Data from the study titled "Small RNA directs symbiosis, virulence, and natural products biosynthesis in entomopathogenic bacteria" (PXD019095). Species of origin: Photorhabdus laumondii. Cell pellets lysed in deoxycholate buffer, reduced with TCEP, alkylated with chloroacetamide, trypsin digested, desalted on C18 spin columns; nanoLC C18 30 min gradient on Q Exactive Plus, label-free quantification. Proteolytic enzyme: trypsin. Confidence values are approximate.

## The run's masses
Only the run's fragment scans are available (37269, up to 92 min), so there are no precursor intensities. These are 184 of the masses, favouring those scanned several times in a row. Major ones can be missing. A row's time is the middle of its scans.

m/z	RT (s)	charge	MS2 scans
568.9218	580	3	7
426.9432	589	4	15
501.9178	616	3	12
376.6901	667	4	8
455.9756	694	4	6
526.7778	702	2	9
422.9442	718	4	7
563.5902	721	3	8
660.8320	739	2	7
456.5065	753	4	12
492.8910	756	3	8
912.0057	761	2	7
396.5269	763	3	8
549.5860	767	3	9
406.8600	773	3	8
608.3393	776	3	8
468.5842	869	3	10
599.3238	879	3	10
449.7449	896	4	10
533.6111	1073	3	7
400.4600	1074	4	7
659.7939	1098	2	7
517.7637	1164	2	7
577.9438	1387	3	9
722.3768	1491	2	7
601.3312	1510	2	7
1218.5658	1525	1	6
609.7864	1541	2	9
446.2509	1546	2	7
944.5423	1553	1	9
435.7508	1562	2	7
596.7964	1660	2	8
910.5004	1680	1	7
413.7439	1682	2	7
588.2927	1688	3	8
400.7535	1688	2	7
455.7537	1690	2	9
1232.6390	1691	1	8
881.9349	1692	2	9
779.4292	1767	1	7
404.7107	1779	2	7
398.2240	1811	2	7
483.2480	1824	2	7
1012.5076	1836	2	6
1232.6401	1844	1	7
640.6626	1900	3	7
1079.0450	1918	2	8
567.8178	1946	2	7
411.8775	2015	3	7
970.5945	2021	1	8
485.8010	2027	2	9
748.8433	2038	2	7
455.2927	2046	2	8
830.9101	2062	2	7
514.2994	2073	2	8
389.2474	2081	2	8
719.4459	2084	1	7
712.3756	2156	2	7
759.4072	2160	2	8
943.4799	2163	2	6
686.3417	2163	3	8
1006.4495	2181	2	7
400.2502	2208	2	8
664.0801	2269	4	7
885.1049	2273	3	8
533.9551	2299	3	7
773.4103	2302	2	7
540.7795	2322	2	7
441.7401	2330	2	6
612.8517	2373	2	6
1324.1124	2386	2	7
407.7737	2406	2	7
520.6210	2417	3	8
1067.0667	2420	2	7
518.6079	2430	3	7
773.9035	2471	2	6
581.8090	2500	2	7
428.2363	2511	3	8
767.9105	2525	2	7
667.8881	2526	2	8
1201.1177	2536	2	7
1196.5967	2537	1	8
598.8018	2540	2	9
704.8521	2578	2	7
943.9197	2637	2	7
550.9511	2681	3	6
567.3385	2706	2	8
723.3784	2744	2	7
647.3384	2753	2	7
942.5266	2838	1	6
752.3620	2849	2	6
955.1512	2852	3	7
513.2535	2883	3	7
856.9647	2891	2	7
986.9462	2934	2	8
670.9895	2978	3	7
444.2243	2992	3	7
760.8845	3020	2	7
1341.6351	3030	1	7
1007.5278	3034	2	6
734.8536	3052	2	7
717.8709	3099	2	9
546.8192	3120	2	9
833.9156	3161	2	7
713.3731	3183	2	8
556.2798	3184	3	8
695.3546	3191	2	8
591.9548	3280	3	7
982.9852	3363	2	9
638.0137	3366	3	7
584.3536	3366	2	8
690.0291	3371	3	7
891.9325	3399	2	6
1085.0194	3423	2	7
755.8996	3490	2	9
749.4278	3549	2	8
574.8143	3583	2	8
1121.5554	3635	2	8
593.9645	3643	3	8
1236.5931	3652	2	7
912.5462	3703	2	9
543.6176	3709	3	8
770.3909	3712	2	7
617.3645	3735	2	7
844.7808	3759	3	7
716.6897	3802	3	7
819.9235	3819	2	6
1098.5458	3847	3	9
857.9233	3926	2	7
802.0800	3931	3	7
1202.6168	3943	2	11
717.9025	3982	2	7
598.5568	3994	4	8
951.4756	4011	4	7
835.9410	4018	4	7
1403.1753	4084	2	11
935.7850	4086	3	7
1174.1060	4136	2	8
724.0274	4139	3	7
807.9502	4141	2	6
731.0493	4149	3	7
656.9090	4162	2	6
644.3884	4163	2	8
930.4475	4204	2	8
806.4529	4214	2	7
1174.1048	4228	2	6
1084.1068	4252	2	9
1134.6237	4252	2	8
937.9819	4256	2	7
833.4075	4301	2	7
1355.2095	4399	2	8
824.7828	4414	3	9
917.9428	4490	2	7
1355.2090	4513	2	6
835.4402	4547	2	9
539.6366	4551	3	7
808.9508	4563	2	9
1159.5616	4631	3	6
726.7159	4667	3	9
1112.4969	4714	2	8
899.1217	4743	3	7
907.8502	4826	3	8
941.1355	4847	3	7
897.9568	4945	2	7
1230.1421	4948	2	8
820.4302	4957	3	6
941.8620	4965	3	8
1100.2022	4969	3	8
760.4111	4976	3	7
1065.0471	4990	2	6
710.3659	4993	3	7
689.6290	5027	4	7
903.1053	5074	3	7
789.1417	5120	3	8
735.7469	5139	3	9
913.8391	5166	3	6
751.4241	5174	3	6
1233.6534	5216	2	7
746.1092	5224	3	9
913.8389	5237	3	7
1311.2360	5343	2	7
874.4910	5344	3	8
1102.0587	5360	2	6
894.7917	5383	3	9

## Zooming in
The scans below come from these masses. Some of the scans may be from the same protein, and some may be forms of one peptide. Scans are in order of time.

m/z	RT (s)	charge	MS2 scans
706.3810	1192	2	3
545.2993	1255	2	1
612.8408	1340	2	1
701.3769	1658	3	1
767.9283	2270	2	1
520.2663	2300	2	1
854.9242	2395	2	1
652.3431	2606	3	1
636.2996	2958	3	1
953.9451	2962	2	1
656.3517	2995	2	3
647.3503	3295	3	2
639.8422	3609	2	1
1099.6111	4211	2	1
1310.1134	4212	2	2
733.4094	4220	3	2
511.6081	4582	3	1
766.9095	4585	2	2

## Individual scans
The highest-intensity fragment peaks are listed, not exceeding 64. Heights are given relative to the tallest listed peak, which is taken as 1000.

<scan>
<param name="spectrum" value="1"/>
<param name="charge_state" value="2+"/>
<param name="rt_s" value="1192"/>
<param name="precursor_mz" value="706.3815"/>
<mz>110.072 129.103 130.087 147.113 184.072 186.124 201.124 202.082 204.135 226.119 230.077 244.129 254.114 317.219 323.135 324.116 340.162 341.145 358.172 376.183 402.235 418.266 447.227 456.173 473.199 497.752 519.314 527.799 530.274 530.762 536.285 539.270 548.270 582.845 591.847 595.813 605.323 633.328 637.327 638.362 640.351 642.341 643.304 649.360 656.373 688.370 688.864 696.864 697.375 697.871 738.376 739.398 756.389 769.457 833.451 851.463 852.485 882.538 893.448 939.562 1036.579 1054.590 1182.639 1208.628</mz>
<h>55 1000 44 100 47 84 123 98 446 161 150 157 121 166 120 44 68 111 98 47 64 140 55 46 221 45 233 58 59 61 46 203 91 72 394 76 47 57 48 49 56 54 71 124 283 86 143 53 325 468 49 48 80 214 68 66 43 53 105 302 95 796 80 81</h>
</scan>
Peak assignments: y1 +K = 147.113, y2 +G = 204.135, y11^2 = 642.341, b10 = 1208.628, b11^2 +G = 633.328, y1-H2O = 129.103, y1-NH3 = 130.087, y2-H2O = 186.124, b10-H2O^2 = 595.813, precursor-H2O^2 = 697.375, precursor-NH3^2 = 697.871
Top hit: KREAMAFFLNGK
Estimated confidence: moderate
Alternative assignments: KREAMAFFNLGK (very low)
Source protein: Uncharacterized protein (GPY51_08430, A0A6L9JL57), if the peptide is right

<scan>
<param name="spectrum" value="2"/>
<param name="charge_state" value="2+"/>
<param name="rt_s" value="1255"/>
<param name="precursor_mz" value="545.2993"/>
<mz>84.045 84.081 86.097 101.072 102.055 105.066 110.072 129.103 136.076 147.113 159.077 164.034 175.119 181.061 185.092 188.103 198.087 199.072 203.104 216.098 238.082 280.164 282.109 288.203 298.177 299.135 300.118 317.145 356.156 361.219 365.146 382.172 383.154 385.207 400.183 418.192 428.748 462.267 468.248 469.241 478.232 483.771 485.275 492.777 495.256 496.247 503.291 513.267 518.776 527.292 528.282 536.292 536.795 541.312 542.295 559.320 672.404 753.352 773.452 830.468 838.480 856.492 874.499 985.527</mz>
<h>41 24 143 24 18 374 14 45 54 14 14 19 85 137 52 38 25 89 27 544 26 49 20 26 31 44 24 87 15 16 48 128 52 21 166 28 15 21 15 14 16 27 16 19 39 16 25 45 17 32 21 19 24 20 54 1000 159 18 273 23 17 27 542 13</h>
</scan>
Peak assignments: y1 +R = 175.119, y3 +SV = 361.219, y4 +T = 462.267, y5 +P = 559.320, y5^2 = 280.164, y6 +I = 672.404, y7 +T = 773.452, y8 +T = 874.499, b2 +SQ = 216.098, b3 +T = 317.145, b4 +T = 418.192, y5-H2O = 541.312, y5-NH3 = 542.295, y8-H2O = 856.492, y8-H2O^2 = 428.748, y9-NH3 = 985.527, y9-H2O^2 = 492.777, b2-H2O = 198.087, b2-NH3 = 199.072, b3-H2O = 299.135, b3-NH3 = 300.118, b4-H2O = 400.183, b5-H2O = 513.267, a2 = 188.103, precursor-H2O^2 = 536.292, int(TT-H2O) = 185.092, int(TT) = 203.104, int(PTSV) = 385.207, imm. Q-NH3 = 84.045, imm. L/I = 86.097, imm. Q = 101.072, precursor-H2O^2 isotope = 536.795
Top hit: SQTTIPTSVR
Estimated confidence: very high
Source protein: Type II toxin-antitoxin system PrlF family antitoxin (GPY51_09650, A0A6L9JML2)

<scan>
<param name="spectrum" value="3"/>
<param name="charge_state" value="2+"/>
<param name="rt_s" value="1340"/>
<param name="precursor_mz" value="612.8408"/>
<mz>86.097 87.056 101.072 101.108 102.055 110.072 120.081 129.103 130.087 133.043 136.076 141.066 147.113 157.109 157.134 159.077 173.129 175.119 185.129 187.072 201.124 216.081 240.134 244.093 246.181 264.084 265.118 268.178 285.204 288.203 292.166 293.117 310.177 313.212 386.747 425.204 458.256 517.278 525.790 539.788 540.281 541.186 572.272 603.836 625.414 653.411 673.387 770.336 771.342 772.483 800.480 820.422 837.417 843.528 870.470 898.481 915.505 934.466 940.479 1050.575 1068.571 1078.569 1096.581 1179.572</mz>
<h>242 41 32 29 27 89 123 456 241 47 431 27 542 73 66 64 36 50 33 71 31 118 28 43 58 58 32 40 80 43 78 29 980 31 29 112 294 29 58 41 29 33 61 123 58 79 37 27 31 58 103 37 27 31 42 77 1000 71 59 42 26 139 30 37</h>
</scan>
Peak assignments: y1 +K = 147.113, y2 +Y = 310.177, y3 +D = 425.204, y4 +F = 572.272, y8 = 940.479, y9 +K = 1068.571, b2 +RK = 285.204, b6 = 653.411, b7 +F = 800.480, b8 +D = 915.505, b8^2 = 458.256, b9 +Y = 1078.569, b9^2 = 539.788, y1-H2O = 129.103, y1-NH3 = 130.087, y2-H2O = 292.166, y9-H2O^2 = 525.790, b2-NH3 = 268.178, b8-NH3 = 898.481, a6 = 625.414, a7 = 772.483, a9 = 1050.575, precursor-H2O^2 = 603.836, int(AS-H2O) = 141.066, int(AS) = 159.077, int(SL-CO) = 173.129, int(SL) = 201.124, imm. L/I = 86.097, imm. K = 101.108, imm. F = 120.081, imm. Y = 136.076, b9^2 isotope = 540.281
Top hit: RKPASLFDYK
Estimated confidence: very high
Source protein: Thymidylate synthase (thyA, Q7N8U4)

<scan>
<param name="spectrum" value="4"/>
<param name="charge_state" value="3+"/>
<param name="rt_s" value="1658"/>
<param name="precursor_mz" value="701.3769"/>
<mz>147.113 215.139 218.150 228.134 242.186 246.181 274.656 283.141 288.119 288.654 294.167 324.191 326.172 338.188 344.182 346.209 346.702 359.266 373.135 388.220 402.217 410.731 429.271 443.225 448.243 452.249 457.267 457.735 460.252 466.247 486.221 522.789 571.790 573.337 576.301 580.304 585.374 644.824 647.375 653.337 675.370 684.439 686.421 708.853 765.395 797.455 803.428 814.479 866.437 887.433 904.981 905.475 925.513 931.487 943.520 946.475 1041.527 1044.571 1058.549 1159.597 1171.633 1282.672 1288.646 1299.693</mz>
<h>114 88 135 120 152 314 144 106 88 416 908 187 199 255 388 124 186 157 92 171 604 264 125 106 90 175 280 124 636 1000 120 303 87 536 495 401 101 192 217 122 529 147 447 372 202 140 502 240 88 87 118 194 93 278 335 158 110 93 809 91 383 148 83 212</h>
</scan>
Peak assignments: y1 +K = 147.113, y2 +A = 218.150, y3 +Q = 346.209, y4 +N = 460.252, y5 +I = 573.337, y6 +L = 686.421, y7 +Q = 814.479, y8 +E = 943.520, y9 +D = 1058.549, y10 +L = 1171.633, y11 +Q = 1299.693, y16^2 = 904.981, b2 +RH = 294.167, b4 +PG = 448.243, b5 +Q = 576.301, b5^2 = 288.654, b6 +V = 675.370, b6^2 = 338.188, b7 +Q = 803.428, b7^2 = 402.217, b8 +Q = 931.487, b8^2 = 466.247, b9 +L = 1044.571, b9^2 = 522.789, b10 +D = 1159.597, b10^2 = 580.304, b11 +E = 1288.646, b11^2 = 644.824, b12^2 +Q = 708.853, b13^2 +L = 765.395, y4-NH3 = 443.225, y7-NH3 = 797.455, y8-H2O = 925.513, y9-NH3 = 1041.527, y11-NH3 = 1282.672, b8-NH3^2 = 457.735, b10-NH3^2 = 571.790, a6 = 647.375, int(QV) = 228.134, int(PGQ) = 283.141, int(DEQ) = 373.135, int(QLDE) = 486.221, y16^2 isotope = 905.475
Top hit: RHPGQVQQLDEQLINQAK
Estimated confidence: very high
Source protein: Type II toxin-antitoxin system PrlF family antitoxin (GPY51_09650, A0A6L9JML2)

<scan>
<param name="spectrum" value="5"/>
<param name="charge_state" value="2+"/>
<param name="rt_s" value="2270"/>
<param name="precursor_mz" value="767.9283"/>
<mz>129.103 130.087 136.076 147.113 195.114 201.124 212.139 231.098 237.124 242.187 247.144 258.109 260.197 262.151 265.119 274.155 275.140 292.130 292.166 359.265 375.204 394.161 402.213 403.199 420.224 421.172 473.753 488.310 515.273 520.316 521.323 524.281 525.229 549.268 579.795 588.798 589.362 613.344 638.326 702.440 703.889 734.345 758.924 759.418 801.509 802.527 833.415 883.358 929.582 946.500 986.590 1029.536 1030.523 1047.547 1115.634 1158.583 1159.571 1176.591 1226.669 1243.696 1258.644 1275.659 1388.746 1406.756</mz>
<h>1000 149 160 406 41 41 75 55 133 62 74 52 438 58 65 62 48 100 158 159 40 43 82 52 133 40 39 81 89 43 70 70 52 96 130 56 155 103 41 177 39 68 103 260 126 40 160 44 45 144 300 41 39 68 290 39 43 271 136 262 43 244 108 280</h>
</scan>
Peak assignments: y1 +K = 147.113, y2 +L = 260.197, y3 +V = 359.265, y4 +E = 488.310, y5 +T = 589.362, y6 +L = 702.440, y7 +V = 801.509, y9 +GQ = 986.590, y10 +E = 1115.634, y11 +Q = 1243.696, y12 +Y = 1406.756, b2 +KY = 292.166, b3 +Q = 420.224, b4 +E = 549.268, b6 +GQ = 734.345, b7 +V = 833.415, b8 +L = 946.500, b8^2 = 473.753, b9 +T = 1047.547, b9^2 = 524.281, b10 +E = 1176.591, b10^2 = 588.798, b11 +V = 1275.659, b12 +L = 1388.746, y1-H2O = 129.103, y1-NH3 = 130.087, y2-H2O = 242.187, y11-NH3 = 1226.669, y11-H2O^2 = 613.344, b2-H2O = 274.155, b2-NH3 = 275.140, b3-H2O = 402.213, b3-NH3 = 403.199, b9-H2O = 1029.536, b9-NH3 = 1030.523, b9-H2O^2 = 515.273, b10-H2O = 1158.583, b10-NH3 = 1159.571, b10-H2O^2 = 579.795, b11-NH3 = 1258.644, precursor-H2O^2 = 758.924, precursor-NH3^2 = 759.418, int(TE) = 231.098, int(QE) = 258.109, int(YQ) = 292.130, int(YQE) = 421.172, imm. Y = 136.076
Top hit: KYQEGQVLTEVLK
Estimated confidence: very high
Source protein: Lipoprotein-releasing system ATP-binding protein LolD (lolD, Q7N3A6)

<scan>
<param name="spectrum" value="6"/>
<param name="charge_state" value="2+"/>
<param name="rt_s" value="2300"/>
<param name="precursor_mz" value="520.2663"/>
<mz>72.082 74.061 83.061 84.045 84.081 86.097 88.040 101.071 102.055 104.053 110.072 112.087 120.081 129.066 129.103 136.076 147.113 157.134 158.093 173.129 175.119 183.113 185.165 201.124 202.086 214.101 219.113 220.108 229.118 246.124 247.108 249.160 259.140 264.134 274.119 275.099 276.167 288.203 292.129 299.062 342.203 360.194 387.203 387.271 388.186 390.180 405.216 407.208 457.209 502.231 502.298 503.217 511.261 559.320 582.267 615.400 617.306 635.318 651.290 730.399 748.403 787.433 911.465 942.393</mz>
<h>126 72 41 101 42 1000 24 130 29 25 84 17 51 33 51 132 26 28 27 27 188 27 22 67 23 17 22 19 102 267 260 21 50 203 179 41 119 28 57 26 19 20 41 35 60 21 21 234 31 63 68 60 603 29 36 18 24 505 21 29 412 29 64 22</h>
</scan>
Peak assignments: y1 +R = 175.119, y2 +T = 276.167, y3 +M = 407.208, y5 +DL = 635.318, y6 +L = 748.403, y7 +Y = 911.465, b2 +QY = 292.129, b3 +L = 405.216, y1-NH3 = 158.093, y2-NH3 = 259.140, y3-NH3 = 390.180, y5-H2O = 617.306, y6-H2O = 730.399, b2-H2O = 274.119, b2-NH3 = 275.099, b3-H2O = 387.203, b3-NH3 = 388.186, b4-H2O = 502.231, b4-NH3 = 503.217, a1 = 101.071, a2 = 264.134, precursor-H2O^2 = 511.261, int(LD-CO) = 201.124, int(LD) = 229.118, int(LDL) = 342.203, imm. T = 74.061, imm. Q-NH3 = 84.045, imm. L/I = 86.097, imm. D = 88.040, imm. M = 104.053, imm. R-NH3 = 112.087, imm. Y = 136.076
Top hit: QYLDLMTR
Estimated confidence: very high
Source protein: Thymidylate synthase (thyA, Q7N8U4)

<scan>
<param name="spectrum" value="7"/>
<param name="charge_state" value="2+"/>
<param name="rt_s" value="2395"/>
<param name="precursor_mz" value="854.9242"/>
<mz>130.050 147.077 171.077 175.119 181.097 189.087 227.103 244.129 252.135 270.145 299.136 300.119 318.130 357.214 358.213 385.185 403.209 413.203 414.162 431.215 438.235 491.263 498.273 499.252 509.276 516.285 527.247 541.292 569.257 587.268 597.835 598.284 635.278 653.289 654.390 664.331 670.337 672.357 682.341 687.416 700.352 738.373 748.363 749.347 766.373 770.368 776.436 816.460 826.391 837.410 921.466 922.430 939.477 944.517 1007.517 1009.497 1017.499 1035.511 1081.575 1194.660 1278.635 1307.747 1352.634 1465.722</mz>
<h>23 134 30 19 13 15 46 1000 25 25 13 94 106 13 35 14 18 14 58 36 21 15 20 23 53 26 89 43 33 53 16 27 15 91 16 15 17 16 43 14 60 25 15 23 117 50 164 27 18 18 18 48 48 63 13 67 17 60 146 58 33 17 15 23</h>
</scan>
Peak assignments: y1 +Q = 147.077, y2 +P = 244.129, y3 +I = 357.214, y7 = 770.368, y10 +PAA = 1009.497, y13 +PTA = 1278.635, b2 +ST = 189.087, b3 +E = 318.130, b4 +I = 431.215, b7 +PTA = 700.352, b10 +PAA = 939.477, b14 = 1352.634, b15 +I = 1465.722, y1-NH3 = 130.050, y2-NH3 = 227.103, b2-H2O = 171.077, b3-H2O = 300.119, b4-H2O = 413.203, b7-H2O = 682.341, b10-H2O = 921.466, a7 = 672.357, int(PTA-H2O) = 252.135, int(PTA) = 270.145, int(PNS) = 299.136, int(PNSD) = 414.162, int(PTAPA) = 438.235, int(PTAPAA) = 509.276, int(PNSDI) = 527.247
Top hit: STEIPTAPAAPNSDIPQ
Estimated confidence: very high
Source protein: Protein-export membrane protein SecG (secG, A0A6L9JSU0)

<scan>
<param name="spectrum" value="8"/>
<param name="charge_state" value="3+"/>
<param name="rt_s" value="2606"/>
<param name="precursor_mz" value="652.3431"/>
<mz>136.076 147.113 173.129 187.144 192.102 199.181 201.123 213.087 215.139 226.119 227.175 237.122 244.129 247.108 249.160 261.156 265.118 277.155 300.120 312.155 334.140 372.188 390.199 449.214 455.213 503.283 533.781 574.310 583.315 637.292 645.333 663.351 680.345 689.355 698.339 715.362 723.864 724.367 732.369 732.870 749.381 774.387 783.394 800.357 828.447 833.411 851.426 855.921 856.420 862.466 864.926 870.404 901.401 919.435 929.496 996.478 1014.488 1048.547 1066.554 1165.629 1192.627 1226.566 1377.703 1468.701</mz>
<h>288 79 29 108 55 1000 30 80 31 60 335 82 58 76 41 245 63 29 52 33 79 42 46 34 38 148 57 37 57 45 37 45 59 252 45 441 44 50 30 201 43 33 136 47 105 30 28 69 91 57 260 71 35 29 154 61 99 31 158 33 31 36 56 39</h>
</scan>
Peak assignments: y1 +K = 147.113, y2 +N = 261.156, y3 +E = 390.199, y4 +L = 503.283, y6 +PD = 715.362, y7 +I = 828.447, y8 +T = 929.496, y9 +H = 1066.554, y9^2 = 533.781, y10 +V = 1165.629, y10^2 = 583.315, y12 +PD = 1377.703, y12^2 = 689.355, y13^2 +S = 732.870, y15^2 +YT = 864.926, b2 +LI = 227.175, y2-NH3 = 244.129, y3-H2O = 372.188, y6-NH3 = 698.339, y9-H2O = 1048.547, y10-H2O^2 = 574.310, y12-H2O^2 = 680.345, y13-H2O^2 = 723.864, y15-H2O^2 = 855.921, y15-NH3^2 = 856.420, a2 = 199.181, int(TI-CO) = 187.144, int(PD) = 213.087, int(TI) = 215.139, int(YT-CO) = 237.122, int(YT-H2O) = 247.108, int(IY-CO) = 249.160, int(YT) = 265.118, int(IY) = 277.155, int(SPD) = 300.120, int(PDV) = 312.155, int(PDVH) = 449.214, int(PDLE) = 455.213, int(PDVHTI) = 663.351, imm. Y = 136.076, y13-H2O^2 isotope = 724.367
Top hit: LIYTSPDVHTIPDLENK
Estimated confidence: very high
Source protein: Uncharacterized protein (GPY51_08430, A0A6L9JL57)

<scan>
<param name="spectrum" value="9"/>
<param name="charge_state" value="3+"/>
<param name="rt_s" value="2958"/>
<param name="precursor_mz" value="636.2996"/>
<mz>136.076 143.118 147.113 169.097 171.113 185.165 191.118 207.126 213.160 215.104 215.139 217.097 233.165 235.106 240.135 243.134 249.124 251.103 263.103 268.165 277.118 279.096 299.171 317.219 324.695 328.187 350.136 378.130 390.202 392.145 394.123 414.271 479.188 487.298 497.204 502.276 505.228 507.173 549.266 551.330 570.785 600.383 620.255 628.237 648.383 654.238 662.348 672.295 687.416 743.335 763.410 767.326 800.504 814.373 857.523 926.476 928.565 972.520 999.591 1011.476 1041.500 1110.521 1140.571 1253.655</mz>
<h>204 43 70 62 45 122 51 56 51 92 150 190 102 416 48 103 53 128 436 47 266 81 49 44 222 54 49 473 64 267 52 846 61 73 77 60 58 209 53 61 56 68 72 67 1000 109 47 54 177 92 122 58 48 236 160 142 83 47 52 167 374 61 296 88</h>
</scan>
Peak assignments: y1 +K = 147.113, y3 +GI = 317.219, y4 +P = 414.271, y5 +H = 551.330, y6 +P = 648.383, y6^2 = 324.695, y7 +D = 763.410, y8 +Y = 926.476, y9 +D = 1041.500, y10 +V = 1140.571, y10^2 = 570.785, y11 +I = 1253.655, b2 +FD = 263.103, b3 +D = 378.130, b5 +FE = 654.238, b6 +I = 767.326, a2 = 235.106, a3 = 350.136, int(GI-CO) = 143.118, int(GI) = 171.113, int(IV-CO) = 185.165, int(IV) = 213.160, int(VD) = 215.104, int(EI-CO) = 215.139, int(EI) = 243.134, int(FE-CO) = 249.124, int(DY-CO) = 251.103, int(PGI) = 268.165, int(FE) = 277.118, int(DY) = 279.096, int(IVD) = 328.187, int(FEI) = 390.202, int(DFE) = 392.145, int(DYD) = 394.123, int(PHPGI) = 502.276, int(DFEI) = 505.228, int(DDFE) = 507.173, imm. Y = 136.076
Top hit: FDDFEIVDYDPHPGIK
Estimated confidence: very high
Source protein: Thymidylate synthase (thyA, Q7N8U4)

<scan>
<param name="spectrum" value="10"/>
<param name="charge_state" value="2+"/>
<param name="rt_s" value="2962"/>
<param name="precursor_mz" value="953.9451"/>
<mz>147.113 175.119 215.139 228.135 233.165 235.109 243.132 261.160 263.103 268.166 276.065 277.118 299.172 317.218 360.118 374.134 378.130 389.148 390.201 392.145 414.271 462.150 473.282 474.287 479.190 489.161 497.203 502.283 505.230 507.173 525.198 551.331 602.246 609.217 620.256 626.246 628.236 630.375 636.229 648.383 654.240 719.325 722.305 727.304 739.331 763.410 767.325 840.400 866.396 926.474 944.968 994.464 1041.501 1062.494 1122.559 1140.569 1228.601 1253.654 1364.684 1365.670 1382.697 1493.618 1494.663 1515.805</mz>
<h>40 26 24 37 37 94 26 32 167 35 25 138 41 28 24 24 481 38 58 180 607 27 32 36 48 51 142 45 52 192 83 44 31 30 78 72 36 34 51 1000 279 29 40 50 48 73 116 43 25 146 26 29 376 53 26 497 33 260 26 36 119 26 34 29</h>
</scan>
The same neutral mass as scan 9, in a different charge state and at about the same time. Shared peaks include scan 9's y4, y5, y6, y7, y8, y9, y10 and y11.
Peak assignments: y1 +K = 147.113, y3 +GI = 317.218, y4 +P = 414.271, y5 +H = 551.331, y6 +P = 648.383, y7 +D = 763.410, y8 +Y = 926.474, y9 +D = 1041.501, y10 +V = 1140.569, y11 +I = 1253.654, y12 +E = 1382.697, b2 +FD = 263.103, b3 +D = 378.130, b4 +F = 525.198, b5 +E = 654.240, b6 +I = 767.325, b7 +V = 866.396, b12 = 1493.618, y10-H2O = 1122.559, y12-H2O = 1364.684, y12-NH3 = 1365.670, b3-H2O = 360.118, b5-H2O = 636.229, a2 = 235.109, a4 = 497.203, a5 = 626.246, a6 = 739.331, int(EI-CO) = 215.139, int(EI) = 243.132, int(PGI) = 268.166, int(FE) = 277.118, int(DFE-H2O) = 374.134, int(FEI) = 390.201, int(DFE) = 392.145, int(PHPGI) = 502.283, int(DFEI) = 505.230, int(DDFE) = 507.173
Top hit: FDDFEIVDYDPHPGIK
Estimated confidence: very high
Source protein: Thymidylate synthase (thyA, Q7N8U4)

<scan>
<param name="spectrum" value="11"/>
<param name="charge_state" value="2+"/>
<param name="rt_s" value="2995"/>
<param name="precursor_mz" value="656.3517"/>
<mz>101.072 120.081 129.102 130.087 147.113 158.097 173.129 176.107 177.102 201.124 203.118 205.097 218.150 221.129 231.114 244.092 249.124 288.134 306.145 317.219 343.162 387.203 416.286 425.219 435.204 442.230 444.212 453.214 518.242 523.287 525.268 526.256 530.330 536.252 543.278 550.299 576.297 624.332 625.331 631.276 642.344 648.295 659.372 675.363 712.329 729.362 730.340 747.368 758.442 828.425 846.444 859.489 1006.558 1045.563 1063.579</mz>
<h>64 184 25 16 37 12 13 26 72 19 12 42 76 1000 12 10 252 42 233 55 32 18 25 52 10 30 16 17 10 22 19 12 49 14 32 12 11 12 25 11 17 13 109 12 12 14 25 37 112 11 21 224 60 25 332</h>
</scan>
Peak assignments: y1 +K = 147.113, y2 +A = 218.150, y3 +V = 317.219, y4 +V = 416.286, y5 +N = 530.330, y6 +E = 659.372, y7 +V = 758.442, y8 +T = 859.489, y9 +F = 1006.558, y10 +G = 1063.579, b2 +TF = 249.124, b3 +G = 306.145, b4 +F = 453.214, y1-H2O = 129.102, y1-NH3 = 130.087, y2-NH3 = 201.124, y6-NH3 = 642.344, y10-H2O = 1045.563, y10-H2O^2 = 523.287, b2-H2O = 231.114, b3-H2O = 288.134, b4-H2O = 435.204, b5-H2O = 536.252, a2 = 221.129, a4 = 425.219, int(FG-CO) = 177.102, int(FG) = 205.097, int(EN) = 244.092, int(VEN) = 343.162, int(VENV) = 442.230, int(TVEN) = 444.212, imm. F = 120.081
Top hit: TFGFTVENVVAK
Estimated confidence: very high
Source protein: Transketolase (tkt, A0A6L9JJE9)

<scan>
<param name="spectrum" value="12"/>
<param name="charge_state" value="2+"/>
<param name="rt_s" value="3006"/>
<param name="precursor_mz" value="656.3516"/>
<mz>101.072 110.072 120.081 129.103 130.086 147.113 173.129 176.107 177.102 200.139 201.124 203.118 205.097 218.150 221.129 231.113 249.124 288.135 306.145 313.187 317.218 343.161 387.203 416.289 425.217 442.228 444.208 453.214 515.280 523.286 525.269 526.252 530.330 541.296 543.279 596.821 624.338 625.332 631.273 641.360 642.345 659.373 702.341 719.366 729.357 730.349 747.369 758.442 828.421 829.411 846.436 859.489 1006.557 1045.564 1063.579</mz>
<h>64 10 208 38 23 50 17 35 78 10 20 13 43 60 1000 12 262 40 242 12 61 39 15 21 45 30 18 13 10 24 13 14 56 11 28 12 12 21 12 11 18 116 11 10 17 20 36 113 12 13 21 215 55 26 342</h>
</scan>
The same precursor as scan 11 and at about the same time. The peaks in common include that scan's y3, y4, y5, y6, y7, y8, y9 and y10.
Peak assignments: y1 +K = 147.113, y2 +A = 218.150, y3 +V = 317.218, y4 +V = 416.289, y5 +N = 530.330, y6 +E = 659.373, y7 +V = 758.442, y8 +T = 859.489, y9 +F = 1006.557, y10 +G = 1063.579, b2 +TF = 249.124, b3 +G = 306.145, b4 +F = 453.214, y1-H2O = 129.103, y1-NH3 = 130.086, y2-H2O = 200.139, y2-NH3 = 201.124, y6-H2O = 641.360, y6-NH3 = 642.345, y10-H2O = 1045.564, y10-H2O^2 = 523.286, y11-H2O^2 = 596.821, b2-H2O = 231.113, b3-H2O = 288.135, a2 = 221.129, a4 = 425.217, int(FG-CO) = 177.102, int(FG) = 205.097, int(NVV) = 313.187, int(VEN) = 343.161, int(VENV) = 442.228, int(TVEN) = 444.208, imm. F = 120.081
Top hit: TFGFTVENVVAK
Estimated confidence: very high
Source protein: Transketolase (tkt, A0A6L9JJE9)

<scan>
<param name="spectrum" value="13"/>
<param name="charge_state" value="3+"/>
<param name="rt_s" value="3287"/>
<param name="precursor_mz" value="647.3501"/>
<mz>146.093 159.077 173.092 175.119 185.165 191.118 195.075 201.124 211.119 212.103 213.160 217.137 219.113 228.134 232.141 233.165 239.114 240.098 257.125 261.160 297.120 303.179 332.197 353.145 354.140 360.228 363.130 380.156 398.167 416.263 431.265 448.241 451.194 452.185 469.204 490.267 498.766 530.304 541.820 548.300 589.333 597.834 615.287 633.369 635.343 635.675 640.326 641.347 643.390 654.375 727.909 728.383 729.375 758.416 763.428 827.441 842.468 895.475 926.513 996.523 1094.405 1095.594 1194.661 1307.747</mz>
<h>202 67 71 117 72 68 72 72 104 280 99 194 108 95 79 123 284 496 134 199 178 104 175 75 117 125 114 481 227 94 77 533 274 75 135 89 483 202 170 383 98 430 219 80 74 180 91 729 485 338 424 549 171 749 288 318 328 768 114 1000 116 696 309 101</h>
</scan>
Peak assignments: y1 +R = 175.119, y2 +G = 232.141, y3 +A = 303.179, y4 +L = 416.263, y5 +N = 530.304, y6 +L = 643.390, y7 +D = 758.416, y8 +H = 895.475, y8^2 = 448.241, y9 +T = 996.523, y9^2 = 498.766, y10 +V = 1095.594, y10^2 = 548.300, y11 +V = 1194.661, y11^2 = 597.834, y12 +L = 1307.747, y12^2 = 654.375, y13^2 +F = 727.909, y14^2 +A = 763.428, y16^2 +GT = 842.468, b2 +QQ = 257.125, b2-H2O = 239.114, b2-NH3 = 240.098, b3-NH3 = 297.120, b4-NH3 = 398.167, b5-NH3 = 469.204, b6-H2O = 615.287, b8-H2O = 827.441, b9-H2O = 926.513, b12-H2O^2 = 640.326, precursor-H2O^3 = 641.347, int(GT) = 159.077, int(TA) = 173.092, int(LV-CO) = 185.165, int(AF-CO) = 191.118, int(VT) = 201.124, int(LV) = 213.160, int(AF) = 219.113, int(LN) = 228.134, int(FL-CO) = 233.165, int(FL) = 261.160, int(AFL) = 332.197, int(THD) = 354.140, int(FLV) = 360.228, int(AFLV) = 431.265
Top hit: QQGTAFLVVTHDLNLAGR
Estimated confidence: very high
Source protein: Lipoprotein-releasing system ATP-binding protein LolD (lolD, Q7N3A6)

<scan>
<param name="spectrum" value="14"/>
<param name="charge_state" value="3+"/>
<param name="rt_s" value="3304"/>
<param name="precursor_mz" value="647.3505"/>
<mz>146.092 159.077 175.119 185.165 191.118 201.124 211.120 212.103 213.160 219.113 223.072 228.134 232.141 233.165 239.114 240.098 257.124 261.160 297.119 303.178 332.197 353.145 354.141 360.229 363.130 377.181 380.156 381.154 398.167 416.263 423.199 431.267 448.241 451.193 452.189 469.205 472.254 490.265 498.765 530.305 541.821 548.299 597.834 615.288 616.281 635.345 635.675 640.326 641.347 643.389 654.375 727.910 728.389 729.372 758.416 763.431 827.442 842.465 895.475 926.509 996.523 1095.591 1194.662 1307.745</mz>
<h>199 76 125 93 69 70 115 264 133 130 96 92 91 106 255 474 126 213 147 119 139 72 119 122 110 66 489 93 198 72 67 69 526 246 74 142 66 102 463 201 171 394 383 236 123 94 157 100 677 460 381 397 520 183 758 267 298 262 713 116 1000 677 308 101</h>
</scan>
Same precursor as scan 13 and at about the same time. Shared peaks include scan 13's y10^2, y11, y11^2, y12, y12^2, y13^2, y14^2 and y16^2.
Peak assignments: y1 +R = 175.119, y2 +G = 232.141, y3 +A = 303.178, y4 +L = 416.263, y5 +N = 530.305, y6 +L = 643.389, y7 +D = 758.416, y8 +H = 895.475, y8^2 = 448.241, y9 +T = 996.523, y9^2 = 498.765, y10 +V = 1095.591, y10^2 = 548.299, y11 +V = 1194.662, y11^2 = 597.834, y12 +L = 1307.745, y12^2 = 654.375, y13^2 +F = 727.910, y14^2 +A = 763.431, y16^2 +GT = 842.465, b2 +QQ = 257.124, b2-H2O = 239.114, b2-NH3 = 240.098, b3-NH3 = 297.119, b4-NH3 = 398.167, b5-NH3 = 469.205, b6-H2O = 615.288, b8-H2O = 827.442, b9-H2O = 926.509, b12-H2O^2 = 640.326, precursor-H2O^3 = 641.347, int(GT) = 159.077, int(LV-CO) = 185.165, int(AF-CO) = 191.118, int(VT) = 201.124, int(LV) = 213.160, int(AF) = 219.113, int(LN) = 228.134, int(FL-CO) = 233.165, int(FL) = 261.160, int(AFL) = 332.197, int(THD) = 354.141, int(FLV) = 360.229, int(GTAF) = 377.181, int(AFLV) = 431.267, b6-H2O isotope = 616.281
Top hit: QQGTAFLVVTHDLNLAGR
Estimated confidence: very high
Source protein: Lipoprotein-releasing system ATP-binding protein LolD (lolD, Q7N3A6)

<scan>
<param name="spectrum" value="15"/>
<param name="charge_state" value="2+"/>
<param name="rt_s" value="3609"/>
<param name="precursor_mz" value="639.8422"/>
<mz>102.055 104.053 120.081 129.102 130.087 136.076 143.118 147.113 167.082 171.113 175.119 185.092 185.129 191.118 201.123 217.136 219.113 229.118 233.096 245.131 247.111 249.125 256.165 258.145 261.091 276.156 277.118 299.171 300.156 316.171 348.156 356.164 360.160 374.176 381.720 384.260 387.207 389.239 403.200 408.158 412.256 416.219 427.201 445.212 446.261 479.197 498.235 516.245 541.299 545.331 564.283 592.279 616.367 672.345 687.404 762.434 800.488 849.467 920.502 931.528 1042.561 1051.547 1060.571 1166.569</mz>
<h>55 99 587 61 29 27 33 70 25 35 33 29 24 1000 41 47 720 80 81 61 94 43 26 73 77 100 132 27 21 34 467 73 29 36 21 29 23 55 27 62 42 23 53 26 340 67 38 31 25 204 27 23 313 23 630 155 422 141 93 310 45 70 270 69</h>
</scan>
Peak assignments: y1 +K = 147.113, y2 +E = 276.156, y3 +L = 389.239, y4 +G = 446.261, y5 +V = 545.331, y6 +A = 616.367, y7 +A = 687.404, y8 +L = 800.488, y9 +M = 931.528, y10 +E = 1060.571, b2 +AF = 219.113, b3 +E = 348.156, b4 +M = 479.197, b5 +L = 592.279, y1-H2O = 129.102, y1-NH3 = 130.087, y2-H2O = 258.145, y10-H2O = 1042.561, a2 = 191.118, a5 = 564.283, int(AV-CO) = 143.118, int(AV) = 171.113, int(LA) = 185.129, int(ML-CO) = 217.136, int(EM-CO) = 233.096, int(ML) = 245.131, int(FE-CO) = 249.125, int(LAA) = 256.165, int(EM) = 261.091, int(FE) = 277.118, int(AAVG) = 299.171, int(GLE) = 300.156, int(MLA) = 316.171, int(EML-H2O) = 356.164, int(EML) = 374.176, int(MLAA) = 387.207, int(FEM) = 408.158, int(EMLA) = 445.212, imm. E = 102.055, imm. M = 104.053, imm. F = 120.081
Top hit: AFEMLAAVGLEK
Estimated confidence: very high
Source protein: Lipoprotein-releasing system ATP-binding protein LolD (lolD, Q7N3A6)
Probable second peptide in the scan: IDMASPFIVMR/2 at m/z 640.33, with y1 = 175.119, b2 = 229.118, b3 = 360.160, y6 = 762.434, y7 = 849.467, y8 = 920.502, y9 = 1051.547, y10 = 1166.569

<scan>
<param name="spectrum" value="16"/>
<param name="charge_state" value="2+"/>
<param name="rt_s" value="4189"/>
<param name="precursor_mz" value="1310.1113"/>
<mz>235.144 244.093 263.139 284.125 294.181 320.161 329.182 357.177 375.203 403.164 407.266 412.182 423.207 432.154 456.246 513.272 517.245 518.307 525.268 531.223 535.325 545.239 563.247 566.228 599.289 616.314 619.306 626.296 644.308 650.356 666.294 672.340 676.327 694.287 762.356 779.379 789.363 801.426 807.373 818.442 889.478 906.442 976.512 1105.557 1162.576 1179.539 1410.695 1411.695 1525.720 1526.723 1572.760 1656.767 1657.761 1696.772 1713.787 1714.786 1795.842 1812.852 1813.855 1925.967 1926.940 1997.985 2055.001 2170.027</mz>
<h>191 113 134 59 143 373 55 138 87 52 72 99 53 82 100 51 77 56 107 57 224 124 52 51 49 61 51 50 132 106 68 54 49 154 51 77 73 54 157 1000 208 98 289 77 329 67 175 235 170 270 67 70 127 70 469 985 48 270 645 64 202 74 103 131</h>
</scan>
Peak assignments: y2 +FK = 294.181, y3 +L = 407.266, y4 +Q = 535.325, y5 +D = 650.356, y7 +PA = 818.442, y8 +A = 889.478, y9 +S = 976.512, y10 +E = 1105.557, y11 +G = 1162.576, y13 +TF = 1410.695, y14 +D = 1525.720, y15 +M = 1656.767, y16 +G = 1713.787, y17 +V = 1812.852, b2 +YV = 263.139, b3 +G = 320.161, b5 +MN[Deamidated] = 566.228, b7 +GA = 694.287, b8 +I = 807.373, b9 +V = 906.442, b8-H2O = 789.363, a2 = 235.144, a7 = 666.294, a8 = 779.379, int(DQ) = 244.093, int(PAD) = 284.125, int(DQL) = 357.177, int(VGMN[Deamidated]) = 403.164, int(PADQ) = 412.182, int(PADQL) = 525.268, int(PADQLF) = 672.340, y13 isotope = 1411.695, y14 isotope = 1526.723, y15 isotope = 1657.761
Top hit: YVGMN[Deamidated]GAIVGMDTFGESAPADQLFK
Estimated confidence: very high
Source protein: Transketolase (tkt, A0A6L9JJE9)

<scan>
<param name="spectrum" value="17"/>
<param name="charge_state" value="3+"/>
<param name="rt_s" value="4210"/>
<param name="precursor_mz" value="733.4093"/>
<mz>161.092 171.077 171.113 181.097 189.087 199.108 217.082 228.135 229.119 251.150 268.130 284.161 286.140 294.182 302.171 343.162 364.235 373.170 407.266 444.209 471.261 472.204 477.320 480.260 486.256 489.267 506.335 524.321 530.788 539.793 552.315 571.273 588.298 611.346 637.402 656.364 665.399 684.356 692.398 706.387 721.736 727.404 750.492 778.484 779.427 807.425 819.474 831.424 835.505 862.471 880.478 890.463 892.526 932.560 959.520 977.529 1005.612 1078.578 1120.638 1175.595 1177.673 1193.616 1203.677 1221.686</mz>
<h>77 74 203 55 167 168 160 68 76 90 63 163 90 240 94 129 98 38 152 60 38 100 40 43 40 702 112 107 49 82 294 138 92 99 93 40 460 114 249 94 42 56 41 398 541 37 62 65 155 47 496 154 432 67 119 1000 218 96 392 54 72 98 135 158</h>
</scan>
Peak assignments: y2 +FK = 294.182, y3 +L = 407.266, y4 +V = 506.335, y6 +GE = 692.398, y7 +S = 779.427, y8 +T = 880.478, y9 +P = 977.529, y9^2 = 489.267, y10 +T = 1078.578, y10^2 = 539.793, y11 +D = 1193.616, b2 +ST = 189.087, b3 +L = 302.171, b5 +LH = 552.315, b6 +L = 665.399, b7 +L = 778.484, b8 +G = 835.505, b9 +G = 892.526, b10 +L = 1005.612, b11 +D = 1120.638, b12 +T = 1221.686, b12^2 = 611.346, y8-H2O = 862.471, y9-H2O = 959.520, y9-H2O^2 = 480.260, y10-H2O^2 = 530.788, y11-H2O = 1175.595, y11-H2O^2 = 588.298, b2-H2O = 171.077, b3-H2O = 284.161, b12-H2O = 1203.677, a2 = 161.092, a5 = 524.321, a6 = 637.402, a7 = 750.492, precursor-H2O^3 = 727.404, int(LG) = 171.113, int(TP-H2O) = 181.097, int(TP) = 199.108, int(DT) = 217.082, int(LGG) = 228.135, int(LD) = 229.119, int(LH) = 251.150, int(GLD) = 286.140, int(GGLD) = 343.162, int(LLH) = 364.235, int(SGEV) = 373.170, int(PTSGE) = 472.204, int(LLHL) = 477.320, int(PTSGEV) = 571.273
Top hit: STLLHLLGGLDTPTSGEVLFK
Estimated confidence: very high
Source protein: Lipoprotein-releasing system ATP-binding protein LolD (lolD, Q7N3A6)

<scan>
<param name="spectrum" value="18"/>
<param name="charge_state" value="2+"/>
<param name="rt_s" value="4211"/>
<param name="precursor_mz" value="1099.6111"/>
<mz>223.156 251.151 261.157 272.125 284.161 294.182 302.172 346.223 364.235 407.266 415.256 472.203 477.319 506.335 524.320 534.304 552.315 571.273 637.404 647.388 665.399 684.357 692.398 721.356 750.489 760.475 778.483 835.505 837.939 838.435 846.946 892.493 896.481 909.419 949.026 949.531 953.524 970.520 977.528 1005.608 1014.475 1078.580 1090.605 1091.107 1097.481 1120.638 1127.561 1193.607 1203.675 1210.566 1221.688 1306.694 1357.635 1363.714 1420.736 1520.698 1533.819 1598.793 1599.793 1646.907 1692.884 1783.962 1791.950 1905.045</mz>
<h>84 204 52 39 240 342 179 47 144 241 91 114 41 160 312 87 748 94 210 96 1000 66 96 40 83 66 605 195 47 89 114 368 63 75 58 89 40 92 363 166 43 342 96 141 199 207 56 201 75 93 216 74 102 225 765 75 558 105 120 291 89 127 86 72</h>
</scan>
Same neutral mass as scan 17, in a different charge state and at about the same time. Recurring here: scan 17's b12, y2, y3, y4, y6, y9, y10 and y11.
Peak assignments: y2 +FK = 294.182, y3 +L = 407.266, y4 +V = 506.335, y6 +GE = 692.398, y9 +PTS = 977.528, y10 +T = 1078.580, y11 +D = 1193.607, y12 +L = 1306.694, y13 +G = 1363.714, y14 +G = 1420.736, y15 +L = 1533.819, y16 +L = 1646.907, y17 +H = 1783.962, y18^2 +L = 949.026, b3 +STL = 302.172, b4 +L = 415.256, b5 +H = 552.315, b6 +L = 665.399, b7 +L = 778.483, b8 +G = 835.505, b10 +GL = 1005.608, b11 +D = 1120.638, b12 +T = 1221.688, b17 = 1692.884, b17^2 = 846.946, b18 +V = 1791.950, b18^2 = 896.481, b19 +L = 1905.045, b3-H2O = 284.161, b5-H2O = 534.304, b6-H2O = 647.388, b7-H2O = 760.475, b12-H2O = 1203.675, b17-H2O^2 = 837.939, a5 = 524.320, a6 = 637.404, a7 = 750.489, precursor-H2O^2 = 1090.605, int(LH-CO) = 223.156, int(LH) = 251.151, int(LF) = 261.157, int(LLH) = 364.235, int(PTSGE) = 472.203, int(LLHL) = 477.319, int(PTSGEV) = 571.273, b17-H2O^2 isotope = 838.435, y18^2 isotope = 949.531, precursor-H2O^2 isotope = 1091.107
Top hit: STLLHLLGGLDTPTSGEVLFK
Estimated confidence: very high
Source protein: Lipoprotein-releasing system ATP-binding protein LolD (lolD, Q7N3A6)

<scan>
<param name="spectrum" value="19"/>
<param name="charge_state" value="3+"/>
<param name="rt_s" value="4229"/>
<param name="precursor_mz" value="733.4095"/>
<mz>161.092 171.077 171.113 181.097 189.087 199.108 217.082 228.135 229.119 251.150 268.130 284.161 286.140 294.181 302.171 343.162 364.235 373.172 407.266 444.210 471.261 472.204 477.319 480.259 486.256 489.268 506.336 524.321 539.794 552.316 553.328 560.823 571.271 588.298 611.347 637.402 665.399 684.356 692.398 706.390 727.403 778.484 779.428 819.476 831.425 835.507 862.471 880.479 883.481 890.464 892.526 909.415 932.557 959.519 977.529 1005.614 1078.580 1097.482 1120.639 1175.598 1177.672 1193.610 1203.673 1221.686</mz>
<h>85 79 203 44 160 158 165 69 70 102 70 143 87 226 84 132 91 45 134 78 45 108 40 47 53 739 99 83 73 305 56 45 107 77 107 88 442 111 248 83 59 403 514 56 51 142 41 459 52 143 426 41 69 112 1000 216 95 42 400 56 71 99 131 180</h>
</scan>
The same precursor as scan 17 and at about the same time. Shared peaks include that scan's y6, y7, y8, y9, y9^2, y10, y10^2 and y11.
Peak assignments: y2 +FK = 294.181, y3 +L = 407.266, y4 +V = 506.336, y6 +GE = 692.398, y7 +S = 779.428, y8 +T = 880.479, y9 +P = 977.529, y9^2 = 489.268, y10 +T = 1078.580, y10^2 = 539.794, y11 +D = 1193.610, b2 +ST = 189.087, b3 +L = 302.171, b5 +LH = 552.316, b6 +L = 665.399, b7 +L = 778.484, b8 +G = 835.507, b9 +G = 892.526, b10 +L = 1005.614, b11 +D = 1120.639, b11^2 = 560.823, b12 +T = 1221.686, b12^2 = 611.347, y8-H2O = 862.471, y9-H2O = 959.519, y11-H2O = 1175.598, y11-H2O^2 = 588.298, y17-H2O^2 = 883.481, b2-H2O = 171.077, b3-H2O = 284.161, b12-H2O = 1203.673, a2 = 161.092, a5 = 524.321, a6 = 637.402, precursor-H2O^3 = 727.403, int(LG) = 171.113, int(TP-H2O) = 181.097, int(TP) = 199.108, int(DT) = 217.082, int(LGG) = 228.135, int(LD) = 229.119, int(LH) = 251.150, int(GLD) = 286.140, int(GGLD) = 343.162, int(LLH) = 364.235, int(SGEV) = 373.172, int(PTSGE) = 472.204, int(LLHL) = 477.319, int(PTSGEV) = 571.271, b5 isotope = 553.328
Top hit: STLLHLLGGLDTPTSGEVLFK
Estimated confidence: very high
Source protein: Lipoprotein-releasing system ATP-binding protein LolD (lolD, Q7N3A6)

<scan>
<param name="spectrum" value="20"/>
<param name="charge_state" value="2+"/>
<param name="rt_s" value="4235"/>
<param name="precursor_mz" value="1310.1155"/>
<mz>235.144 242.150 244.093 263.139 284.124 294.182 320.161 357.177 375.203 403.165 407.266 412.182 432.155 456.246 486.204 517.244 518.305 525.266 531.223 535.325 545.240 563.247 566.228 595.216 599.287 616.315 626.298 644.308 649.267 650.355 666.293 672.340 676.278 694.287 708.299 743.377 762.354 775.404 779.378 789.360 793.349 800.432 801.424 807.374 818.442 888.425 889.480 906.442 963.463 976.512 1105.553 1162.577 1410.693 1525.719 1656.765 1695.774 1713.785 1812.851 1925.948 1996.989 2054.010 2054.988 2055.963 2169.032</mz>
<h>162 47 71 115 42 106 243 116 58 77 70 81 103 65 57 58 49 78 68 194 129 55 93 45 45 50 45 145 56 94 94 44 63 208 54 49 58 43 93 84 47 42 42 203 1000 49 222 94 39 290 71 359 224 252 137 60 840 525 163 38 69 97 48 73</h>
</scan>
The same precursor as scan 16. Recurring here: that scan's y9, y10, y11, y13, y14, y15, y16 and y17.
Peak assignments: y2 +FK = 294.182, y3 +L = 407.266, y4 +Q = 535.325, y5 +D = 650.355, y7 +PA = 818.442, y8 +A = 889.480, y9 +S = 976.512, y10 +E = 1105.553, y11 +G = 1162.577, y13 +TF = 1410.693, y14 +D = 1525.719, y15 +M = 1656.765, y16 +G = 1713.785, y17 +V = 1812.851, y18 +I = 1925.948, y19 +A = 1996.989, y20 +G = 2054.010, y21 +N[Deamidated] = 2169.032, b2 +YV = 263.139, b3 +G = 320.161, b5 +MN[Deamidated] = 566.228, b7 +GA = 694.287, b8 +I = 807.374, b9 +V = 906.442, b10 +G = 963.463, y7-H2O = 800.432, y16-H2O = 1695.774, b7-H2O = 676.278, b8-H2O = 789.360, b9-H2O = 888.425, a2 = 235.144, a7 = 666.293, a8 = 779.378, int(QL) = 242.150, int(DQ) = 244.093, int(PAD) = 284.124, int(DQL) = 357.177, int(VGMN[Deamidated]) = 403.165, int(PADQ) = 412.182, int(PADQL) = 525.266, int(PADQLF) = 672.340, y7-H2O isotope = 801.424, y20 isotope = 2054.988, y20 2nd isotope = 2055.963
Top hit: YVGMN[Deamidated]GAIVGMDTFGESAPADQLFK
Estimated confidence: very high
Source protein: Transketolase (tkt, A0A6L9JJE9)

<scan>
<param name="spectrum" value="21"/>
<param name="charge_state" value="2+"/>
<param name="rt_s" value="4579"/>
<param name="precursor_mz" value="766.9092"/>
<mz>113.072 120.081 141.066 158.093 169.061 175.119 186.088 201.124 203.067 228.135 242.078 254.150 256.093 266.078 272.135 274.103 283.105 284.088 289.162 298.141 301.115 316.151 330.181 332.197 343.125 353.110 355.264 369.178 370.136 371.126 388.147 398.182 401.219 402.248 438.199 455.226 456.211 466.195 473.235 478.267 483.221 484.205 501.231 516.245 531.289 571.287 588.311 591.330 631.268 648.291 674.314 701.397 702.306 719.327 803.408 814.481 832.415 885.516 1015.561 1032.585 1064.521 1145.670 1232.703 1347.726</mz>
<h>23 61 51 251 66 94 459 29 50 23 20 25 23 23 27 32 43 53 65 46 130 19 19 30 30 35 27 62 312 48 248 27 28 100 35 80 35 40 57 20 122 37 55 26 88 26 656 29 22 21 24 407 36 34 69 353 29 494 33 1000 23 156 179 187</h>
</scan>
Peak assignments: y1 +R = 175.119, y2 +N = 289.162, y3 +L = 402.248, y4 +E = 531.289, y5 +G = 588.311, y6 +L = 701.397, y7 +L = 814.481, y8 +A = 885.516, y9 +F = 1032.585, y10 +I = 1145.670, y11 +S = 1232.703, y12 +D = 1347.726, b2 +NA = 186.088, b3 +D = 301.115, b4 +S = 388.147, b5 +I = 501.231, b8 +FAL = 832.415, y2-NH3 = 272.135, y5-NH3 = 571.287, y9-NH3 = 1015.561, b2-NH3 = 169.061, b3-H2O = 283.105, b3-NH3 = 284.088, b4-H2O = 370.136, b5-H2O = 483.221, b5-NH3 = 484.205, b6-NH3 = 631.268, b7-NH3 = 702.306, a2 = 158.093, a5 = 473.235, int(SI) = 201.124, int(DS) = 203.067, int(LN) = 228.135, int(ADS-H2O) = 256.093, int(ADS) = 274.103, int(DSI-H2O) = 298.141, int(DSI) = 316.151, int(IFA) = 332.197, imm. F = 120.081
Top hit: NADSIFALLGELNR
Estimated confidence: very high
Source protein: Lipoprotein-releasing system ATP-binding protein LolD (lolD, Q7N3A6)

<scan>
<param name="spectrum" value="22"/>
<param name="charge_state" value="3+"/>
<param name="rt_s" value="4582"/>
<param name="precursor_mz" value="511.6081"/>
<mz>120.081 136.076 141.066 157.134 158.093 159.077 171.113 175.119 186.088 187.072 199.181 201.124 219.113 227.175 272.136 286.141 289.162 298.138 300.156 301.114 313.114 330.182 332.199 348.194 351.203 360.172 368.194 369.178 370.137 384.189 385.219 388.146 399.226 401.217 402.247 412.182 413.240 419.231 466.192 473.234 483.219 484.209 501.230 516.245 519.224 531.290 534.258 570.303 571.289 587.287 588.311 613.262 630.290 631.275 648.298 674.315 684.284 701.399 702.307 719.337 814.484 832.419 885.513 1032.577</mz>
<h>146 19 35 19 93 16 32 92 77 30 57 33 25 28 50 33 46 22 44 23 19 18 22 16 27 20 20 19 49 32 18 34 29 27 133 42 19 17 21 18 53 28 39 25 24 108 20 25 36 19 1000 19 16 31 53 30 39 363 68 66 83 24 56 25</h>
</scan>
The same neutral mass as scan 21, at another charge and at about the same time. Recurring here: that scan's y2, y3, y4, y5, y6, y7, y8 and y9.
Peak assignments: y1 +R = 175.119, y2 +N = 289.162, y3 +L = 402.247, y4 +E = 531.290, y5 +G = 588.311, y6 +L = 701.399, y6^2 = 351.203, y7 +L = 814.484, y8 +A = 885.513, y9 +F = 1032.577, b2 +NA = 186.088, b3 +D = 301.114, b4 +S = 388.146, b5 +I = 501.230, b6 +F = 648.298, b7 +A = 719.337, b8 +L = 832.419, y2-NH3 = 272.136, y3-NH3 = 385.219, y5-H2O = 570.303, y5-NH3 = 571.289, y7-NH3^2 = 399.226, b4-H2O = 370.137, b5-H2O = 483.219, b5-NH3 = 484.209, b6-H2O = 630.290, b6-NH3 = 631.275, b7-NH3 = 702.307, a2 = 158.093, a5 = 473.234, int(AD-CO) = 159.077, int(LG) = 171.113, int(AD) = 187.072, int(LL-CO) = 199.181, int(SI) = 201.124, int(FA) = 219.113, int(LL) = 227.175, int(LGE) = 300.156, int(SIF-H2O) = 330.182, int(IFA) = 332.199, int(SIF) = 348.194, int(LLGE) = 413.240, int(SIFA) = 419.231, imm. F = 120.081
Top hit: NADSIFALLGELNR
Estimated confidence: very high
Source protein: Lipoprotein-releasing system ATP-binding protein LolD (lolD, Q7N3A6)

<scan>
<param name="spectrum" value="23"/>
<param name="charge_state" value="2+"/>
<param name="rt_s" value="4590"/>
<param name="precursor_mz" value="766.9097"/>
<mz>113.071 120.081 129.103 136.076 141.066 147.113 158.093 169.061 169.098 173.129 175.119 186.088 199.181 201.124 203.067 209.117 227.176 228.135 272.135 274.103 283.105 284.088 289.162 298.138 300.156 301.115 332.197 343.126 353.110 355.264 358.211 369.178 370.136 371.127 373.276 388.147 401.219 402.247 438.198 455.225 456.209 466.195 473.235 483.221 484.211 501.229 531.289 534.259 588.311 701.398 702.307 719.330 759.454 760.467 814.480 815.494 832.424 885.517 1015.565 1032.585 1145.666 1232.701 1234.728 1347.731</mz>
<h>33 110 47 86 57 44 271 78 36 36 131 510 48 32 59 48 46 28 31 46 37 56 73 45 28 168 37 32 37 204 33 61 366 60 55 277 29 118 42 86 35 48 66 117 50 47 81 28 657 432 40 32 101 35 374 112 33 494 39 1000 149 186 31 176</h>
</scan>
The same precursor as scan 21 and at about the same time. Recurring here: that scan's y5, y6, y7, y8, y9, y10, y11 and y12.
Peak assignments: y1 +R = 175.119, y2 +N = 289.162, y3 +L = 402.247, y4 +E = 531.289, y5 +G = 588.311, y6 +L = 701.398, y7 +L = 814.480, y8 +A = 885.517, y9 +F = 1032.585, y10 +I = 1145.666, y11 +S = 1232.701, y12 +D = 1347.731, b2 +NA = 186.088, b3 +D = 301.115, b4 +S = 388.147, b5 +I = 501.229, b7 +FA = 719.330, b8 +L = 832.424, y2-NH3 = 272.135, y9-NH3 = 1015.565, b2-NH3 = 169.061, b3-H2O = 283.105, b3-NH3 = 284.088, b4-H2O = 370.136, b5-H2O = 483.221, b7-NH3 = 702.307, a2 = 158.093, a5 = 473.235, int(SI-CO) = 173.129, int(LL-CO) = 199.181, int(SI) = 201.124, int(DS) = 203.067, int(LL) = 227.176, int(LN) = 228.135, int(ADS) = 274.103, int(LGE) = 300.156, int(IFA) = 332.197, imm. F = 120.081, y7 isotope = 815.494
Top hit: NADSIFALLGELNR
Estimated confidence: very high
Source protein: Lipoprotein-releasing system ATP-binding protein LolD (lolD, Q7N3A6)

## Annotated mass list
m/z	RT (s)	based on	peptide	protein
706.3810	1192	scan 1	KREAMAFFLNGK (uncertain)	Uncharacterized protein (A0A6L9JL57), if the peptide is right
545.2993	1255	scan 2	SQTTIPTSVR	Type II toxin-antitoxin system PrlF family antitoxin (A0A6L9JML2)
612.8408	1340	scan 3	RKPASLFDYK	thyA
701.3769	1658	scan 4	RHPGQVQQLDEQLINQAK	Type II toxin-antitoxin system PrlF family antitoxin (A0A6L9JML2)
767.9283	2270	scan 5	KYQEGQVLTEVLK	lolD
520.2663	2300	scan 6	QYLDLMTR	thyA
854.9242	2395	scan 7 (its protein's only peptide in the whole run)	STEIPTAPAAPNSDIPQ	secG (rests on one peptide)
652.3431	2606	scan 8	LIYTSPDVHTIPDLENK	Uncharacterized protein (A0A6L9JL57)
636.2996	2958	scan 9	FDDFEIVDYDPHPGIK	thyA
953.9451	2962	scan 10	FDDFEIVDYDPHPGIK	thyA
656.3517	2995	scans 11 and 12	TFGFTVENVVAK	tkt
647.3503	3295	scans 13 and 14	QQGTAFLVVTHDLNLAGR	lolD
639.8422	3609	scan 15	AFEMLAAVGLEK	lolD
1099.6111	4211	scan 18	STLLHLLGGLDTPTSGEVLFK	lolD
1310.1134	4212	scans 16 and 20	YVGMN[Deamidated]GAIVGMDTFGESAPADQLFK	tkt
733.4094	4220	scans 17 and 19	STLLHLLGGLDTPTSGEVLFK	lolD
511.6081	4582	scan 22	NADSIFALLGELNR	lolD
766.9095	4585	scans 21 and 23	NADSIFALLGELNR	lolD

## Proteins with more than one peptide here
- Scans 2 and 4: 2 peptides of Type II toxin-antitoxin system PrlF family antitoxin (GPY51_09650, A0A6L9JML2). These scans cover residues 21-30 and 80-97 of its 116 residues.
- Scans 3, 6, 9 and 10: 3 peptides of Thymidylate synthase (thyA, Q7N8U4). These scans cover residues 3-10 and 234-259 of its 264 residues.
- Scans 5, 13, 14, 15, 17, 18, 19, 21, 22 and 23: 5 peptides of Lipoprotein-releasing system ATP-binding protein LolD (lolD, Q7N3A6). These scans cover residues 15-27, 50-70, 127-138 and 181-212 of its 234 residues.
- Scans 11, 12, 16 and 20: 2 peptides of Transketolase (tkt, A0A6L9JJE9). These scans cover residues 622-658 of its 664 residues.